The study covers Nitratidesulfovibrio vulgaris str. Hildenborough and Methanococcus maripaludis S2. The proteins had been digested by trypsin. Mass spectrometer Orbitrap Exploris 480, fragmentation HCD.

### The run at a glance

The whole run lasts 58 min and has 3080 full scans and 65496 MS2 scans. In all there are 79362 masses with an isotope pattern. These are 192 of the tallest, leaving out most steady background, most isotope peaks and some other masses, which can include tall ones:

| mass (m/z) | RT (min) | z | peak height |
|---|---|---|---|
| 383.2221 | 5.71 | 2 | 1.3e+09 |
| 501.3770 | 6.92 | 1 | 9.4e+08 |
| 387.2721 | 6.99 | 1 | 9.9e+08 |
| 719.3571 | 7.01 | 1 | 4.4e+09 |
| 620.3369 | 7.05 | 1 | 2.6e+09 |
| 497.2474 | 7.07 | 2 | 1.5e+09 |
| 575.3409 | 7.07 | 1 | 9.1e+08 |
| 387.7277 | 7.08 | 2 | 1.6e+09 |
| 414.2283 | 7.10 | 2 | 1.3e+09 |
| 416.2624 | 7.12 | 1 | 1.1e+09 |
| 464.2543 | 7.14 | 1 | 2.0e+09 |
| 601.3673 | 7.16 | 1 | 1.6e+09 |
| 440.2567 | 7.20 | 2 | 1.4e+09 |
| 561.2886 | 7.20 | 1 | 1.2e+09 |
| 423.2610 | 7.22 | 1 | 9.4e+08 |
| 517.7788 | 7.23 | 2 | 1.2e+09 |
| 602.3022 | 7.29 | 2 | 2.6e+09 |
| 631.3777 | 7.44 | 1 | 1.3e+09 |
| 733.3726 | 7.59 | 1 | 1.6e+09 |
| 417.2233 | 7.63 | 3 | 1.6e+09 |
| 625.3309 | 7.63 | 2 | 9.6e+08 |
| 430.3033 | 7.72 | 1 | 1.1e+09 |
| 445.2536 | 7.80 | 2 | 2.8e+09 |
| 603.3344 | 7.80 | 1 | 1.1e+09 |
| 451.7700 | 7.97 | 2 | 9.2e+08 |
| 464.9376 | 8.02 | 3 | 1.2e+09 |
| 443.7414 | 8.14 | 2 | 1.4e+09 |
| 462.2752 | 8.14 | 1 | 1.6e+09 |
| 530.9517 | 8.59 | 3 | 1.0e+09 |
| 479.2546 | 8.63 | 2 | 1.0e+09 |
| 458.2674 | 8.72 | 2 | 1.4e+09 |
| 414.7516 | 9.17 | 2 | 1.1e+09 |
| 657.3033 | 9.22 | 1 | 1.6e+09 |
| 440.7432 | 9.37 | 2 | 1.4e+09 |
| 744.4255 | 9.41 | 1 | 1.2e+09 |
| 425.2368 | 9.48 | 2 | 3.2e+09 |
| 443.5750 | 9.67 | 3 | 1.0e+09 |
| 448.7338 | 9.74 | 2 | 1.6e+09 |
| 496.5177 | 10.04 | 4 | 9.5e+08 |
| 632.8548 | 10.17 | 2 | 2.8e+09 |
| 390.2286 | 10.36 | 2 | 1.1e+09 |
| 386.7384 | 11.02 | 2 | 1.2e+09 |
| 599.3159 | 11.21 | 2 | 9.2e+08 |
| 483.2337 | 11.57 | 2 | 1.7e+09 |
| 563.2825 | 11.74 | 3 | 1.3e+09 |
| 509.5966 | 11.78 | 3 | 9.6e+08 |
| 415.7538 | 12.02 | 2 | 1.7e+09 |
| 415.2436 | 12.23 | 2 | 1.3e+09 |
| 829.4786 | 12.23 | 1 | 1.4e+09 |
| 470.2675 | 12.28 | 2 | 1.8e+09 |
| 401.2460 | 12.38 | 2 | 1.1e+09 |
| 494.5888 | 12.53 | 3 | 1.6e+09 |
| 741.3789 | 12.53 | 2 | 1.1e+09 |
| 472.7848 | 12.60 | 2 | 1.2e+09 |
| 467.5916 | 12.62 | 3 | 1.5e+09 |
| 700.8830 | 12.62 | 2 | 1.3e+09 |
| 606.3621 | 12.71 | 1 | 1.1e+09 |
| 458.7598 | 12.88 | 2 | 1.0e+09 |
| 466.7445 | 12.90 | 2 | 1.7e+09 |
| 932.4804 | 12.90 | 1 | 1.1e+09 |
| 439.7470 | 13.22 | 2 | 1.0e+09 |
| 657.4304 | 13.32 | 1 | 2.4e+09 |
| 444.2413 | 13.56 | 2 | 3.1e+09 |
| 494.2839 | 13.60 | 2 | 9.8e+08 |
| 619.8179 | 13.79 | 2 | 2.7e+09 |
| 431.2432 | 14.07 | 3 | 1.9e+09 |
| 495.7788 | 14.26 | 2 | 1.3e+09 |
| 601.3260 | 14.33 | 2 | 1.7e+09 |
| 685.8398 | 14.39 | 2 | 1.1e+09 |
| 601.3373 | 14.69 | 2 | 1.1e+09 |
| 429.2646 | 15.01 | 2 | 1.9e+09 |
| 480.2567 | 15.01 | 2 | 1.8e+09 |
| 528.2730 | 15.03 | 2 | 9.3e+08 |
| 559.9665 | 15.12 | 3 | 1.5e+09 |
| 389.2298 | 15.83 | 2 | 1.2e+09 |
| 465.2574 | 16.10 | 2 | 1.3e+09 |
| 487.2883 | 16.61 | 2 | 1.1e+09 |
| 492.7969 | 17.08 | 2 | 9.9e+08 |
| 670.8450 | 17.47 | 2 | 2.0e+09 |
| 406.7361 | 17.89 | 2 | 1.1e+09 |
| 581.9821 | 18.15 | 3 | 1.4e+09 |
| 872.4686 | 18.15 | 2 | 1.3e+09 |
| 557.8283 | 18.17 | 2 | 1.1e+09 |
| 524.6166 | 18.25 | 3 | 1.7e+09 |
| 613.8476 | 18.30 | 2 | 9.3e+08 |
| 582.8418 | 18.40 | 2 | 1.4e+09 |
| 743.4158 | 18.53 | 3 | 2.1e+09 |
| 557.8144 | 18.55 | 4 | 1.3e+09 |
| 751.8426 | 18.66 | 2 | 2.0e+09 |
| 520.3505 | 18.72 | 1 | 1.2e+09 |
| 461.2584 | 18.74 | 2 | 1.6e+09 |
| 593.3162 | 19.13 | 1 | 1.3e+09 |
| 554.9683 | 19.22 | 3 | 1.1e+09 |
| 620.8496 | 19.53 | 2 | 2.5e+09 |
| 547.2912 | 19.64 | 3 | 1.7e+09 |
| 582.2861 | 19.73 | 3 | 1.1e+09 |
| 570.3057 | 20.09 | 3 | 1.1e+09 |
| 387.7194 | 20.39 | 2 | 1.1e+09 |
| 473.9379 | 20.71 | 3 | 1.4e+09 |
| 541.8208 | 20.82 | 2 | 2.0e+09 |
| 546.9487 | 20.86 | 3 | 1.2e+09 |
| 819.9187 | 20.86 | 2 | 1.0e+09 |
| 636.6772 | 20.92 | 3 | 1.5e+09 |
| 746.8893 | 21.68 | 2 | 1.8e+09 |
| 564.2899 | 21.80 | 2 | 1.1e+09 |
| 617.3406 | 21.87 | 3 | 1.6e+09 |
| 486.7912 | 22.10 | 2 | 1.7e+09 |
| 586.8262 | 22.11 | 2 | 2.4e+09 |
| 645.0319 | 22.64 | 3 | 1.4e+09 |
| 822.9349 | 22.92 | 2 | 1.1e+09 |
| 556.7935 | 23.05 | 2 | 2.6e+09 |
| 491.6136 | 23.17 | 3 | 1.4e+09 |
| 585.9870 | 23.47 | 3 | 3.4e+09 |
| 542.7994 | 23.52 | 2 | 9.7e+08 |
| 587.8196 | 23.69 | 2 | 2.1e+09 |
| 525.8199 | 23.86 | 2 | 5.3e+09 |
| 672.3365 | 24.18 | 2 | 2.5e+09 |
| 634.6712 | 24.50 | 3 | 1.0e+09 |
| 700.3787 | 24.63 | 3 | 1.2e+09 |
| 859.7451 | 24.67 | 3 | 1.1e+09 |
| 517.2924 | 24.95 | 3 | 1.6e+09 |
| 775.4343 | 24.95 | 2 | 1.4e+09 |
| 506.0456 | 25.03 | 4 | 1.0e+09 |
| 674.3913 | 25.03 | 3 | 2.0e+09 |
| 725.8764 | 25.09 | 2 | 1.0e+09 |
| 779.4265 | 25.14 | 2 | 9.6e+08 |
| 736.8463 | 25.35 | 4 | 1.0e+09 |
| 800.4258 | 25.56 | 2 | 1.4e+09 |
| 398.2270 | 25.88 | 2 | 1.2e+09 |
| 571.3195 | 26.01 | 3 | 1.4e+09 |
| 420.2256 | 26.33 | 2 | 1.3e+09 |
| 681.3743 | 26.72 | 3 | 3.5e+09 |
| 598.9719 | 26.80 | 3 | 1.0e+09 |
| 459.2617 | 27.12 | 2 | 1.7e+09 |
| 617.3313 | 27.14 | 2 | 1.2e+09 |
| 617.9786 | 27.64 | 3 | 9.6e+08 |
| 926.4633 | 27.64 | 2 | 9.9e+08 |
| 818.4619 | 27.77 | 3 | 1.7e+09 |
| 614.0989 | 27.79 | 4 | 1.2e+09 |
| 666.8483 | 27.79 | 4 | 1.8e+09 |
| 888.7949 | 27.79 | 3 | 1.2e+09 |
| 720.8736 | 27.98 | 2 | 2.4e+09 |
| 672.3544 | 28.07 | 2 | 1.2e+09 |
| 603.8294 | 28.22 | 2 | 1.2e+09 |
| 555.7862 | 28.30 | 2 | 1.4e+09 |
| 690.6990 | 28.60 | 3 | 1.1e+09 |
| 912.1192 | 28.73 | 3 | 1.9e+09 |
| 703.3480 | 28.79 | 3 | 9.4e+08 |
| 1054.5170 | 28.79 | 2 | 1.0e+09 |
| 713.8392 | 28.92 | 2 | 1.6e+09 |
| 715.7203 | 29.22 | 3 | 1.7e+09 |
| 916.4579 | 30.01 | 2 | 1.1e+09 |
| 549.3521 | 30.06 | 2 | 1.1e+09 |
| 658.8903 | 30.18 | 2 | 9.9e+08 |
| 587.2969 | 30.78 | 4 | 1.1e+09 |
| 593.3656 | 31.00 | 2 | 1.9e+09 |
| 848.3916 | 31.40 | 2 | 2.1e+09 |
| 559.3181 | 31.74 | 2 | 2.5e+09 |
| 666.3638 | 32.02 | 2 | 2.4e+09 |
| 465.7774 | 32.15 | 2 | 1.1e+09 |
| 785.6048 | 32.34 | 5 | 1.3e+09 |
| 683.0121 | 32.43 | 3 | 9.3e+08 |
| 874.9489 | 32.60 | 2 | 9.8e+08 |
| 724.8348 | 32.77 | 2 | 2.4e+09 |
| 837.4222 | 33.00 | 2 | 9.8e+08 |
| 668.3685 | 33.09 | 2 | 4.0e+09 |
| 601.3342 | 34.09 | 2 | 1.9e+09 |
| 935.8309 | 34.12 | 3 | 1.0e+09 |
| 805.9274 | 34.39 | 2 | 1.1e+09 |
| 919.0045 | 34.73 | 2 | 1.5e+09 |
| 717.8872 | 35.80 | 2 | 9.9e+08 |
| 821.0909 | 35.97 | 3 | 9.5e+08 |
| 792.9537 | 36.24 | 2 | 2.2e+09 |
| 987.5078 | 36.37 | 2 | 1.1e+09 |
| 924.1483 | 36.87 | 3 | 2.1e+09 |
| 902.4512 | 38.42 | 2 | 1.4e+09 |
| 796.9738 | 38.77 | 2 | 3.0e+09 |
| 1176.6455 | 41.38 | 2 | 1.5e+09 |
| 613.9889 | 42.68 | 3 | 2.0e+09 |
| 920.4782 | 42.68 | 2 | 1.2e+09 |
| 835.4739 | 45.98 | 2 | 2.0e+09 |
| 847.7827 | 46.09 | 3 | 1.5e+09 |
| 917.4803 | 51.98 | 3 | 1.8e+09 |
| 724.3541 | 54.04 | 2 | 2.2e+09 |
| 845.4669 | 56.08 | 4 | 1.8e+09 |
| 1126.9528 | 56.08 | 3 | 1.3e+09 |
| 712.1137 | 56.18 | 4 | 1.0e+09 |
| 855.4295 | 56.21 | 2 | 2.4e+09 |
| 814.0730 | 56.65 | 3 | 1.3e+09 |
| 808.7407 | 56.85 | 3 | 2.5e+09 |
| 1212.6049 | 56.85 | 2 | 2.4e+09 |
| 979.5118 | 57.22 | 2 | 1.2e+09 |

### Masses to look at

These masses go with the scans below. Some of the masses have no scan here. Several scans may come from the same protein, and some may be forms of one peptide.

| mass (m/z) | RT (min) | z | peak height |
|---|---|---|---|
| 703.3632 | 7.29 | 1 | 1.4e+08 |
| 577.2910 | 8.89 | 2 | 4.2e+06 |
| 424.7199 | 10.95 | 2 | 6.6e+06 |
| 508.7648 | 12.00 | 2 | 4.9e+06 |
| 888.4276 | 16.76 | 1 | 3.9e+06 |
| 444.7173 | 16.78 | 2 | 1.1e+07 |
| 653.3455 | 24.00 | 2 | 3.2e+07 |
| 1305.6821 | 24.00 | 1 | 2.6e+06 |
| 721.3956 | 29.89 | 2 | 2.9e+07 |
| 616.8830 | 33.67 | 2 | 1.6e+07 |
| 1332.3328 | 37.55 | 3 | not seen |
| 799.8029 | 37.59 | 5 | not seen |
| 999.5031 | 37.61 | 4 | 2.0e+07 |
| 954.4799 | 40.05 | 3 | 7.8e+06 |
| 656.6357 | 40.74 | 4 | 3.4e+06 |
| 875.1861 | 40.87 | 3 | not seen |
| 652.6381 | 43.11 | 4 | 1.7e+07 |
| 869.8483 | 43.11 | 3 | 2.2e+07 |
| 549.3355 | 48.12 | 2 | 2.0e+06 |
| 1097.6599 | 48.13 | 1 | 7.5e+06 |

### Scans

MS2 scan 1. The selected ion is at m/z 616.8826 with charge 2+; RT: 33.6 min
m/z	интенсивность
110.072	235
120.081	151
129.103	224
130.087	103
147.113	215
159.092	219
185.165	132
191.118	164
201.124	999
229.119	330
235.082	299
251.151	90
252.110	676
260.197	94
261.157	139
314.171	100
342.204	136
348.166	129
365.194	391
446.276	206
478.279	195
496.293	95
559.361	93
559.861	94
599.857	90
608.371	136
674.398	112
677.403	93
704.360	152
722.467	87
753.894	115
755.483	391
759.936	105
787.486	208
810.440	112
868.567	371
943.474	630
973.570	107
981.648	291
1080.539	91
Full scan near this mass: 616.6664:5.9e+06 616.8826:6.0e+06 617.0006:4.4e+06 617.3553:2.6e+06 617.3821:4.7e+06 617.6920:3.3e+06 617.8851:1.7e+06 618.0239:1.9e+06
Top candidate: NHILPVIWLK (confidence 0.99)
Peak labels: 110.072 (H immonium), 129.103 (y1-H2O), 130.087 (y1-NH3), 147.113 (y1), 159.092 (W immonium), 235.082 (b2-NH3), 251.151 (internal-HI), 252.110 (b2), 260.197 (y2), 348.166 (b3-NH3), 365.194 (b3), 446.276 (y3), 478.279 (b4), 496.293 (internal-PVIW), 559.361 (y4), 559.861 (y9^2), 608.371 (precursor-NH3^2), 674.398 (b6), 755.483 (y6), 787.486 (b7), 868.567 (y7), 973.570 (b8), 981.648 (y8)

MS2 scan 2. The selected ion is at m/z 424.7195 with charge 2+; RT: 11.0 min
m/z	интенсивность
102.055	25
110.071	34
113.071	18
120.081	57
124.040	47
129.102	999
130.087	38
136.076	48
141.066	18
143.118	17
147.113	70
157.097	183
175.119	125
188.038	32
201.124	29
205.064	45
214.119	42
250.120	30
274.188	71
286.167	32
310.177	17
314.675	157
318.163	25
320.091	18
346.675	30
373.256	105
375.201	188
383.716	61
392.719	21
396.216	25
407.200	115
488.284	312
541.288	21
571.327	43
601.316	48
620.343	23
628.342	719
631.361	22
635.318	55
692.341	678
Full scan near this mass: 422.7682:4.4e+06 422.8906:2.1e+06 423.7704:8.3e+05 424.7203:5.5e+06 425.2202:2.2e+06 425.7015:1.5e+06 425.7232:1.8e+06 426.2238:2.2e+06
Top candidate: GVGM[Oxidation]DVVR (confidence 0.99)
Peak labels: 129.102 (a2), 157.097 (b2), 175.119 (y1), 205.064 (internal-GM[Oxidation]), 214.119 (b3), 274.188 (y2), 314.675 (y6-CH4SO^2), 318.163 (y5^2), 320.091 (internal-GM[Oxidation]D), 346.675 (y6^2), 373.256 (y3), 392.719 (precursor-CH4SO^2), 488.284 (y4), 628.342 (y6-CH4SO), 635.318 (y5), 692.341 (y6)

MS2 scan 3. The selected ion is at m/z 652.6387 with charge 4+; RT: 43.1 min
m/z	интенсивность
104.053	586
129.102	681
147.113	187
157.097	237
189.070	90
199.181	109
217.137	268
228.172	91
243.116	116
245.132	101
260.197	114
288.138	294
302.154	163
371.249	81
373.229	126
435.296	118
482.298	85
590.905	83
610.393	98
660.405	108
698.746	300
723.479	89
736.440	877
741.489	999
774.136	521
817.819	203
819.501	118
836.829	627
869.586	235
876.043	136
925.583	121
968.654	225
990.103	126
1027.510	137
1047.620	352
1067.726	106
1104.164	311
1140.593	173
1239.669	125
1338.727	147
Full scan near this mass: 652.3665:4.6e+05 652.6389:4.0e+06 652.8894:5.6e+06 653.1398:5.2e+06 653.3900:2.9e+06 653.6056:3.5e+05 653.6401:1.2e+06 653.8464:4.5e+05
Top candidate: VGMILDEVIGRDEIVVKPLTGILK (confidence 0.99)
Peak labels: 104.053 (M immonium), 129.102 (a2), 147.113 (y1), 157.097 (b2), 189.070 (internal-GM), 217.137 (internal-MI-CO), 228.172 (internal-VK), 245.132 (internal-MI), 260.197 (y2), 288.138 (b3), 302.154 (internal-GMI), 371.249 (y7^2), 435.296 (y8^2), 482.298 (internal-PLTGI), 590.905 (y11^2), 660.405 (y18^3), 698.746 (y19^3), 723.479 (y7-H2O), 736.440 (y20^3), 741.489 (y7), 774.136 (y21^3), 817.819 (y22^3), 819.501 (y15^2), 836.829 (y23^3), 869.586 (y8), 876.043 (y16^2), 925.583 (y17^2), 968.654 (y9), 990.103 (y18^2), 1047.620 (y19^2), 1067.726 (y10), 1104.164 (y20^2)

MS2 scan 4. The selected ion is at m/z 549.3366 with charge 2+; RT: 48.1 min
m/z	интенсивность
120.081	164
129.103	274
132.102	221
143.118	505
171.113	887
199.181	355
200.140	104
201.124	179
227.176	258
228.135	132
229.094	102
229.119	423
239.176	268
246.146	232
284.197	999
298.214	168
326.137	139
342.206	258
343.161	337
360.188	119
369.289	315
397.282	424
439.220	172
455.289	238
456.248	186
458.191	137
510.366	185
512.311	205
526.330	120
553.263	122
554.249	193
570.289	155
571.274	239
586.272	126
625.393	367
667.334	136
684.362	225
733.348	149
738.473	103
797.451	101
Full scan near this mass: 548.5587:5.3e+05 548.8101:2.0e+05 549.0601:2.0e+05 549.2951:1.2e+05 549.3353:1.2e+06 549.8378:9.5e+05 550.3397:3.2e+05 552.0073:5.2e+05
Top candidate: VALILDLNNI (confidence 0.99)
Peak labels: 132.102 (y1), 143.118 (a2), 171.113 (b2), 199.181 (internal-LI-CO), 227.176 (internal-LI), 228.135 (y2-H2O), 229.094 (internal-NN), 229.119 (y2-NH3), 246.146 (y2), 284.197 (b3), 298.214 (internal-ALI), 342.206 (internal-ILD), 343.161 (y3-NH3), 360.188 (y3), 369.289 (a4), 397.282 (b4), 455.289 (internal-LILD), 456.248 (y4-NH3), 510.366 (b5), 570.289 (y5-H2O), 571.274 (y5-NH3), 625.393 (b6), 684.362 (y6-NH3), 738.473 (b7)

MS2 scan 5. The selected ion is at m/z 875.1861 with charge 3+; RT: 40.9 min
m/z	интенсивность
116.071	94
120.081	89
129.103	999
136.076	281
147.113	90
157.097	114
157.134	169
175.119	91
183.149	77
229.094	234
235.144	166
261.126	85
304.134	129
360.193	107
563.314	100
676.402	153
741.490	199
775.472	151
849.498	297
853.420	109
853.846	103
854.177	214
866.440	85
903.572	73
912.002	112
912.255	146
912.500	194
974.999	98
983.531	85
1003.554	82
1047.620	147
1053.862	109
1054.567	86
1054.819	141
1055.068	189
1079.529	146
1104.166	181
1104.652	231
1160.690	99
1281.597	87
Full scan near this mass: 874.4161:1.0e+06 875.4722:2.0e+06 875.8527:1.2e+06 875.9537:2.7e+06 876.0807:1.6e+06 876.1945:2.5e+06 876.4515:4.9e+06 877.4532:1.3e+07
Compared with scan 3, this peptide measures about 16.01 Da heavier. Recurring here: scan 3's b2, y1, y7, y19^2 and y20^2.
Top candidate: VGM[Oxidation]ILDEVIGRDEIVVKPLTGILK (confidence 0.90)
Peak labels: 129.103 (a2), 147.113 (y1), 157.097 (b2), 304.134 (b3), 741.490 (y7), 853.846 (precursor-CH4SO^3), 854.177 (precursor-CH4SO^3 13C), 1047.620 (y19^2), 1104.166 (y20^2), 1160.690 (y21^2)

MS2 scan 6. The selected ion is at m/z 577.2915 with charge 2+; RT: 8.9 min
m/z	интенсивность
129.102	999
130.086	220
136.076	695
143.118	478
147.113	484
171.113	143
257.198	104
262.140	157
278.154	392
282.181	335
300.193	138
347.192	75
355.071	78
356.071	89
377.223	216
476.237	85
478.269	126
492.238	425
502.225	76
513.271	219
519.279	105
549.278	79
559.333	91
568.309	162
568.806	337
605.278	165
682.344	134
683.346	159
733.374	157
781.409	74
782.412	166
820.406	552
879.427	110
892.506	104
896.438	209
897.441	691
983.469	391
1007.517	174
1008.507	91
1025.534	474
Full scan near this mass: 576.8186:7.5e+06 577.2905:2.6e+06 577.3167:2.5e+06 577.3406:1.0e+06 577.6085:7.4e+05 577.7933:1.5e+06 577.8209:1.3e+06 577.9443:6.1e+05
Top candidate: GLYSKEEAEK (confidence 0.99)
Peak labels: 129.102 (y1-H2O), 130.086 (y1-NH3), 136.076 (Y immonium), 143.118 (a2), 147.113 (y1), 171.113 (b2), 347.192 (y3), 476.237 (y4), 492.238 (y8^2), 605.278 (y5), 733.374 (y6), 820.406 (y7), 983.469 (y8)
Apparently also in the isolation window: KKDVYSGLDK, 2+, precursor 576.82. Ions: 257.198 (b2), 262.140 (y2), 519.279 (y5), 682.344 (y6), 781.409 (y7), 896.438 (y8)

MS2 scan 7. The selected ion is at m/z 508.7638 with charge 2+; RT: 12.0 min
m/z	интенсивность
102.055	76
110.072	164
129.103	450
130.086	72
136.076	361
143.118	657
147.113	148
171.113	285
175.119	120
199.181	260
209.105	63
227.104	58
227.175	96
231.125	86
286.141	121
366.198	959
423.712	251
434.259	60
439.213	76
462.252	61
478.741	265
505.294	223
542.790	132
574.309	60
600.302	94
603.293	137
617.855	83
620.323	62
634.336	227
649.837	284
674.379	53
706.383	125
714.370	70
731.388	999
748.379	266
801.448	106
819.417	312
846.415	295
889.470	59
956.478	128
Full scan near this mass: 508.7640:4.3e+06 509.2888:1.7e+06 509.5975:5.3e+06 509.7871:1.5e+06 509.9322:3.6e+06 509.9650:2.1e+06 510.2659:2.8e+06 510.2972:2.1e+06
Top candidate: GIDPEAMRK (confidence 0.99)
Peak labels: 102.055 (E immonium), 129.103 (y1-H2O), 130.086 (y1-NH3), 143.118 (a2), 147.113 (y1), 171.113 (b2), 227.104 (internal-PE), 286.141 (b3), 366.198 (y6^2), 423.712 (y7^2), 434.259 (y3), 505.294 (y4), 634.336 (y5), 731.388 (y6), 846.415 (y7)

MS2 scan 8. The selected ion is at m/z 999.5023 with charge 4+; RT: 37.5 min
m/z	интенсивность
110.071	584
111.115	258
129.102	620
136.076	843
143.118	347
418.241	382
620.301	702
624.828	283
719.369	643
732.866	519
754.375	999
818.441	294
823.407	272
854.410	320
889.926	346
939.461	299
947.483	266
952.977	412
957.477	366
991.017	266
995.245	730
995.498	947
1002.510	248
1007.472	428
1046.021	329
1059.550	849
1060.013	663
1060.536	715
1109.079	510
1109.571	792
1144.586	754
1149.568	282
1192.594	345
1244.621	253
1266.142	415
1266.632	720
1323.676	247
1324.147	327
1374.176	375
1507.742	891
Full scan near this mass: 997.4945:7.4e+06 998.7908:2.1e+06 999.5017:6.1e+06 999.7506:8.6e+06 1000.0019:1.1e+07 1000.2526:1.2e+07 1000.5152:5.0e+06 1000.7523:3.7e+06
Top candidate: GLYSKEEAEKLTDNEAVNVIFHPGFSTAEVVSDVSGR (confidence 0.90)
Peak labels: 110.071 (H immonium), 136.076 (Y immonium), 143.118 (a2), 418.241 (y4), 620.301 (y6), 624.828 (b11^2), 719.369 (y7), 732.866 (b13^2), 754.375 (y15^2), 818.441 (y8), 854.410 (b15^2), 889.926 (b16^2), 939.461 (b17^2), 947.483 (y9), 952.977 (y18^2), 995.245 (precursor-NH3^4), 995.498 (precursor-NH3^4 13C), 1002.510 (y19^2), 1007.472 (b9), 1046.021 (b19^2), 1059.550 (y20^2), 1109.079 (y21^2), 1144.586 (y22^2), 1149.568 (y32^3), 1244.621 (b22^2), 1266.142 (y24^2), 1374.176 (y26^2), 1507.742 (y15)

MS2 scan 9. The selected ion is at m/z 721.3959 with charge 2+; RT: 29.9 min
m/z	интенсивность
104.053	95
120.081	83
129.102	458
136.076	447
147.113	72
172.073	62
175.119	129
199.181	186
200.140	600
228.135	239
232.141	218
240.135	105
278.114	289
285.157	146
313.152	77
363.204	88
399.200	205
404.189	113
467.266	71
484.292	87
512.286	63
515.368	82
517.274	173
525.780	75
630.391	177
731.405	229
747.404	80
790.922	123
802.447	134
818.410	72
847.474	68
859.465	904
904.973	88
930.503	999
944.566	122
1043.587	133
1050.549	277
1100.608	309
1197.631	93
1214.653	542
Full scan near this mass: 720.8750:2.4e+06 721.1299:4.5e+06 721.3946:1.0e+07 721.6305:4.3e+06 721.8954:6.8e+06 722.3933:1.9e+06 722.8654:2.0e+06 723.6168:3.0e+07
Top candidate: NINGLAGATILGDGR (confidence 0.99)
Peak labels: 172.073 (internal-NG), 175.119 (y1), 200.140 (a2), 228.135 (b2), 232.141 (y2), 285.157 (internal-ING), 399.200 (b4), 404.189 (y4), 484.292 (a5), 512.286 (b5), 517.274 (y5), 731.405 (y7), 802.447 (y8), 859.465 (y9), 930.503 (y10), 1043.587 (y11), 1100.608 (y12), 1197.631 (y13-NH3), 1214.653 (y13)

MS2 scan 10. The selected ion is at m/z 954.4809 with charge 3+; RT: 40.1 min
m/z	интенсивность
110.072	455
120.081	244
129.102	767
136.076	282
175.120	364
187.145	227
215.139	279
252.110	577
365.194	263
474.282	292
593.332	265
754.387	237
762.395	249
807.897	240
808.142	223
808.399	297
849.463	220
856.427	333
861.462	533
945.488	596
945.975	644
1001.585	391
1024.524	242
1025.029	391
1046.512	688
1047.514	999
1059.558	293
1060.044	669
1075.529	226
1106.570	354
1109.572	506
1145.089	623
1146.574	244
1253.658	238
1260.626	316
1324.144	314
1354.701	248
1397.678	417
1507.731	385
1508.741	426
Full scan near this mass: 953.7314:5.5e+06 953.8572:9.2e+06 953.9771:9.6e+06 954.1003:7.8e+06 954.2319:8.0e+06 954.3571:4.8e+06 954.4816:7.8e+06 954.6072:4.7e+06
Top candidate: LTDNEAVN[Deamidated]VIFHPGFSTAEVVSDVSGR (confidence 0.40) or NGAGSWALGLQLDDITYM[Oxidation]EKLSHVAR (confidence 0.05)
Different peptides fit this precursor.
Peak labels for the first candidate: 110.072 (H immonium), 120.081 (F immonium), 175.120 (y1), 187.145 (a2), 215.139 (b2), 754.387 (y15^2), 1060.044 (y20^2), 1109.572 (y21^2), 1145.089 (y22^2), 1324.144 (y25^2), 1507.731 (y15), 1508.741 (b14)

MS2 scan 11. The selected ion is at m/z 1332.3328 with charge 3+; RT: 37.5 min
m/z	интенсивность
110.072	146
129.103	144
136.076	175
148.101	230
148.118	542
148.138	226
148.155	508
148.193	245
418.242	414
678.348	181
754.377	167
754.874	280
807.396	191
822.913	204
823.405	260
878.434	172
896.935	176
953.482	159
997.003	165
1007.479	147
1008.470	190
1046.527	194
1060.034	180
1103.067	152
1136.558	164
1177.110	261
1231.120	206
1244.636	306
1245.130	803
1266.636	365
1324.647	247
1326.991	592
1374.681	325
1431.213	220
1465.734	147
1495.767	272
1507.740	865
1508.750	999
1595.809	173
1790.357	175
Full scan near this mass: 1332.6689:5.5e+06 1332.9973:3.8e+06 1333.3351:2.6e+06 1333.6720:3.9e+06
The same neutral mass as scan 8, at another charge and at about the same time. Recurring here: scan 8's b9, b22^2, y4, y15 and y15^2.
Top candidate: GLYSKEEAEKLTDNEAVNVIFHPGFSTAEVVSDVSGR (confidence 0.60)
Peak labels: 110.072 (H immonium), 136.076 (Y immonium), 418.242 (y4), 678.348 (b6), 754.377 (y15^2), 754.874 (y15^2 13C), 807.396 (b7), 822.913 (y16^2), 878.434 (b8), 1007.479 (b9), 1244.636 (b22^2), 1245.130 (b22^2 13C), 1507.740 (y15), 1508.750 (y15 13C)

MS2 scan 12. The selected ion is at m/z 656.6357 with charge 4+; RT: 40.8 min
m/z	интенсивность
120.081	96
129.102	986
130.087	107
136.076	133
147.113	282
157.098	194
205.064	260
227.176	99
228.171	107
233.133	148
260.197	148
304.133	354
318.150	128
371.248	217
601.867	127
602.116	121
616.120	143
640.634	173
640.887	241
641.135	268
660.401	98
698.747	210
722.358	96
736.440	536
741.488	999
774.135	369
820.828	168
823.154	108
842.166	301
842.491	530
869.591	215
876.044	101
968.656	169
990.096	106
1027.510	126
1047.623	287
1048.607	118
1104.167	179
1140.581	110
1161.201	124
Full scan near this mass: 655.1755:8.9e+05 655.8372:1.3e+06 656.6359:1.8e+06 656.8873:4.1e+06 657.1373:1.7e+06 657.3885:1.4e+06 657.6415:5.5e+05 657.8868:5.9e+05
Same neutral mass as scan 5, in a different charge state and at about the same time. Recurring here: that scan's b2, b3, y1, y7, y19^2 and y20^2.
Top candidate: VGM[Oxidation]ILDEVIGRDEIVVKPLTGILK (confidence 0.99)
Peak labels: 129.102 (a2), 130.087 (y1-NH3), 147.113 (y1), 157.098 (b2), 205.064 (internal-GM[Oxidation]), 227.176 (internal-IL), 228.171 (internal-VK), 260.197 (y2), 304.133 (b3), 318.150 (internal-GM[Oxidation]I), 371.248 (y7^2), 640.634 (precursor-CH4SO^4), 640.887 (precursor-CH4SO^4 13C), 641.135 (precursor-CH4SO^4 13C2), 660.401 (y18^3), 698.747 (y19^3), 722.358 (b13^2), 736.440 (y20^3), 741.488 (y7), 774.135 (y21^3), 823.154 (y22^3), 842.166 (y23^3), 869.591 (y8), 876.044 (y16^2), 968.656 (y9), 990.096 (y18^2), 1047.623 (y19^2), 1104.167 (y20^2)

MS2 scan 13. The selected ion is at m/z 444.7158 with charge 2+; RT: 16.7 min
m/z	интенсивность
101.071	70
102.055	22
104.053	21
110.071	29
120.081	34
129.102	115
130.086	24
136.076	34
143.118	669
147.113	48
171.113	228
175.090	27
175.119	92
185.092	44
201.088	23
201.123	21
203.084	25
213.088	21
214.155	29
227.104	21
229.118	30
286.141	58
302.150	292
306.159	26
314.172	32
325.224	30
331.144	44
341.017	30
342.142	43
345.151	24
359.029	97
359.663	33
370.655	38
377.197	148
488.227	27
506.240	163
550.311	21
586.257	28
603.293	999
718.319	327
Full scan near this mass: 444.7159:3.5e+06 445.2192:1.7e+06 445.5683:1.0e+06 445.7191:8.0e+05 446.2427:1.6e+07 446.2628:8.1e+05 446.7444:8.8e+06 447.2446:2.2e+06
Compared with scan 7, the neutral mass is about 128.10 Da lighter. The peaks in common include that scan's b2 and b3. Shifted by that mass, divided by the ion's charge: that scan's y3 to 306.159 (y2 here), y4 to 377.197 (y3 here), y5 to 506.240 (y4 here), y6 to 603.293 (y5 here), y6^2 to 302.150 (y5^2 here).
Top candidate: GIDPEAMR (confidence 0.99)
Peak labels: 102.055 (E immonium), 104.053 (M immonium), 143.118 (a2), 171.113 (b2), 175.090 (internal-AM-CO), 175.119 (y1), 185.092 (internal-DP-CO), 201.088 (internal-EA), 201.123 (internal-ID-CO), 203.084 (internal-AM), 213.088 (internal-DP), 227.104 (internal-PE), 229.118 (internal-ID), 286.141 (b3), 302.150 (y5^2), 306.159 (y2), 359.663 (y6^2), 377.197 (y3), 488.227 (y4-H2O), 506.240 (y4), 603.293 (y5), 718.319 (y6)

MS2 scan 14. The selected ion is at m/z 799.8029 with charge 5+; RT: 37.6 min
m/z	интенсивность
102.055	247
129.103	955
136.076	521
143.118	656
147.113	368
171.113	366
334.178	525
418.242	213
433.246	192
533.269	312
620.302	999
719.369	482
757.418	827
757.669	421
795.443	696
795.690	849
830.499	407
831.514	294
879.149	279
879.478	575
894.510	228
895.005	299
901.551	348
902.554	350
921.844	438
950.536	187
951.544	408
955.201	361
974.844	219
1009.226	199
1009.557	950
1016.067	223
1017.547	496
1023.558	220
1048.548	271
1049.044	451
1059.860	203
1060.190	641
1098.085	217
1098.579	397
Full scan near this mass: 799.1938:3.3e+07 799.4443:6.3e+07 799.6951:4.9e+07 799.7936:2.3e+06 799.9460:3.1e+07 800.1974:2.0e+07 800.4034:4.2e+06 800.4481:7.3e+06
The same neutral mass as scan 8, in a different charge state and at about the same time. Recurring here: that scan's y4, y6 and y7.
Top candidate: GLYSKEEAEKLTDNEAVNVIFHPGFSTAEVVSDVSGR (confidence 0.60)
Peak labels: 102.055 (E immonium), 136.076 (Y immonium), 143.118 (a2), 171.113 (b2), 334.178 (b3), 418.242 (y4), 533.269 (y5), 620.302 (y6), 719.369 (y7), 1059.860 (b29^3), 1060.190 (b29^3 13C)

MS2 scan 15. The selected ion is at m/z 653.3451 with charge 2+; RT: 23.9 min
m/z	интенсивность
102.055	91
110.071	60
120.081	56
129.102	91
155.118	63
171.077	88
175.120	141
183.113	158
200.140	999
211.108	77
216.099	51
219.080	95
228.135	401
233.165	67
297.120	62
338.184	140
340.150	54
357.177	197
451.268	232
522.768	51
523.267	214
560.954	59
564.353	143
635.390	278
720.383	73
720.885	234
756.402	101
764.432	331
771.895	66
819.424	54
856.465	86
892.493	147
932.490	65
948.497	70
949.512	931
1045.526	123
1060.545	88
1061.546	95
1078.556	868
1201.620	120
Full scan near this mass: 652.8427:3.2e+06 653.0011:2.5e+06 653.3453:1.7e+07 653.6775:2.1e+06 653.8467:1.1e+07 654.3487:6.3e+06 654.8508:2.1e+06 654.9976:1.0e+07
Top candidate: NLEGQEAIIYR (confidence 0.99)
Peak labels: 102.055 (E immonium), 175.120 (y1), 200.140 (a2), 211.108 (b2-NH3), 228.135 (b2), 338.184 (y2), 340.150 (b3-NH3), 357.177 (b3), 451.268 (y3), 564.353 (y4), 635.390 (y5), 764.432 (y6), 892.493 (y7), 932.490 (y8-NH3), 949.512 (y8), 1060.545 (y9-H2O), 1061.546 (y9-H2O 13C), 1078.556 (y9)

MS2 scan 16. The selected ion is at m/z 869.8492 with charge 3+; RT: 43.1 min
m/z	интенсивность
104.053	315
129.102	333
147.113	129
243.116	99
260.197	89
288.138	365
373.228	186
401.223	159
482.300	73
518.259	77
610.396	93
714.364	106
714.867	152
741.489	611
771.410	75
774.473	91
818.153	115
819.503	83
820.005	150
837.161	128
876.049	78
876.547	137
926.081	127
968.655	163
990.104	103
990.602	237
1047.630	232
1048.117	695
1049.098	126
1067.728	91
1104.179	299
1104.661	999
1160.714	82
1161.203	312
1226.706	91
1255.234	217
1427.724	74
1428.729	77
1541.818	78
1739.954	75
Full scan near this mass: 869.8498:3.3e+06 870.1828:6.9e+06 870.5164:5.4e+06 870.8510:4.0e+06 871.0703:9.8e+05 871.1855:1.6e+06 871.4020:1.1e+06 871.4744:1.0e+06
Same neutral mass as scan 3, at another charge and at about the same time. Recurring here: scan 3's y1, y2, y7, y9, y10, y15^2, y16^2 and y18^2.
Top candidate: VGMILDEVIGRDEIVVKPLTGILK (confidence 0.99)
Peak labels: 104.053 (M immonium), 129.102 (a2), 147.113 (y1), 260.197 (y2), 288.138 (b3), 373.228 (a4), 401.223 (b4), 482.300 (internal-PLTGI), 714.364 (b13^2), 714.867 (b13^2 13C), 741.489 (y7), 819.503 (y15^2), 820.005 (y15^2 13C), 876.049 (y16^2), 876.547 (y16^2 13C), 968.655 (y9), 990.104 (y18^2), 990.602 (y18^2 13C), 1067.728 (y10), 1427.724 (b13), 1428.729 (b13 13C)

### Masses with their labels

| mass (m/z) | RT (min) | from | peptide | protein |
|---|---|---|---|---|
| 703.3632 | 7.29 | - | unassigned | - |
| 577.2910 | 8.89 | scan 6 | GLYSKEEAEK | cheA |
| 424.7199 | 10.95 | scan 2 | GVGM[Oxidation]DVVR | cheA |
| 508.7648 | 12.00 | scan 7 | GIDPEAMRK | cheA |
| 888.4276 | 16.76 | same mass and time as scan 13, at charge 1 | GIDPEAMR | cheA |
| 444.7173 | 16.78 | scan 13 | GIDPEAMR | cheA |
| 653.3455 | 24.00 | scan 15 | NLEGQEAIIYR | cheA |
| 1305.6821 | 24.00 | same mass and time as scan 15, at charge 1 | NLEGQEAIIYR | cheA |
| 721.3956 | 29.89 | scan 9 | NINGLAGATILGDGR | cheA |
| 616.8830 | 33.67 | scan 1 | NHILPVIWLK | cheA |
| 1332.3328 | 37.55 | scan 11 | GLYSKEEAEKLTDNEAVNVIFHPGFSTAEVVSDVSGR (uncertain) | cheA, if the peptide is right |
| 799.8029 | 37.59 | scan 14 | GLYSKEEAEKLTDNEAVNVIFHPGFSTAEVVSDVSGR (uncertain) | cheA, if the peptide is right |
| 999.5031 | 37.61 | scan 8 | GLYSKEEAEKLTDNEAVNVIFHPGFSTAEVVSDVSGR | cheA |
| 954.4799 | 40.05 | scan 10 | LTDNEAVN[Deamidated]VIFHPGFSTAEVVSDVSGR (only a guess) | cheA, if the peptide is right |
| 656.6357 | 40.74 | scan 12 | VGM[Oxidation]ILDEVIGRDEIVVKPLTGILK | cheA |
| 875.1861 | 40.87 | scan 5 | VGM[Oxidation]ILDEVIGRDEIVVKPLTGILK | cheA |
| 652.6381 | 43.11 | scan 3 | VGMILDEVIGRDEIVVKPLTGILK | cheA |
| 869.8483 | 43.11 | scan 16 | VGMILDEVIGRDEIVVKPLTGILK | cheA |
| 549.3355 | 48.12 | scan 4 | VALILDLNNI | cheA |
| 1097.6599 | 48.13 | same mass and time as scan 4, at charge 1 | VALILDLNNI | cheA |

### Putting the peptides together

- Scans 1, 2, 3, 4, 5, 6, 7, 8, 9, 12, 13, 15 and 16: 10 peptides of Chemotaxis protein CheA (cheA, Q6LYR1). These scans cover residues 703-711, 717-761, 826-846 and 872-920 of its 920 residues. Scans 10, 11 and 14 may belong here too.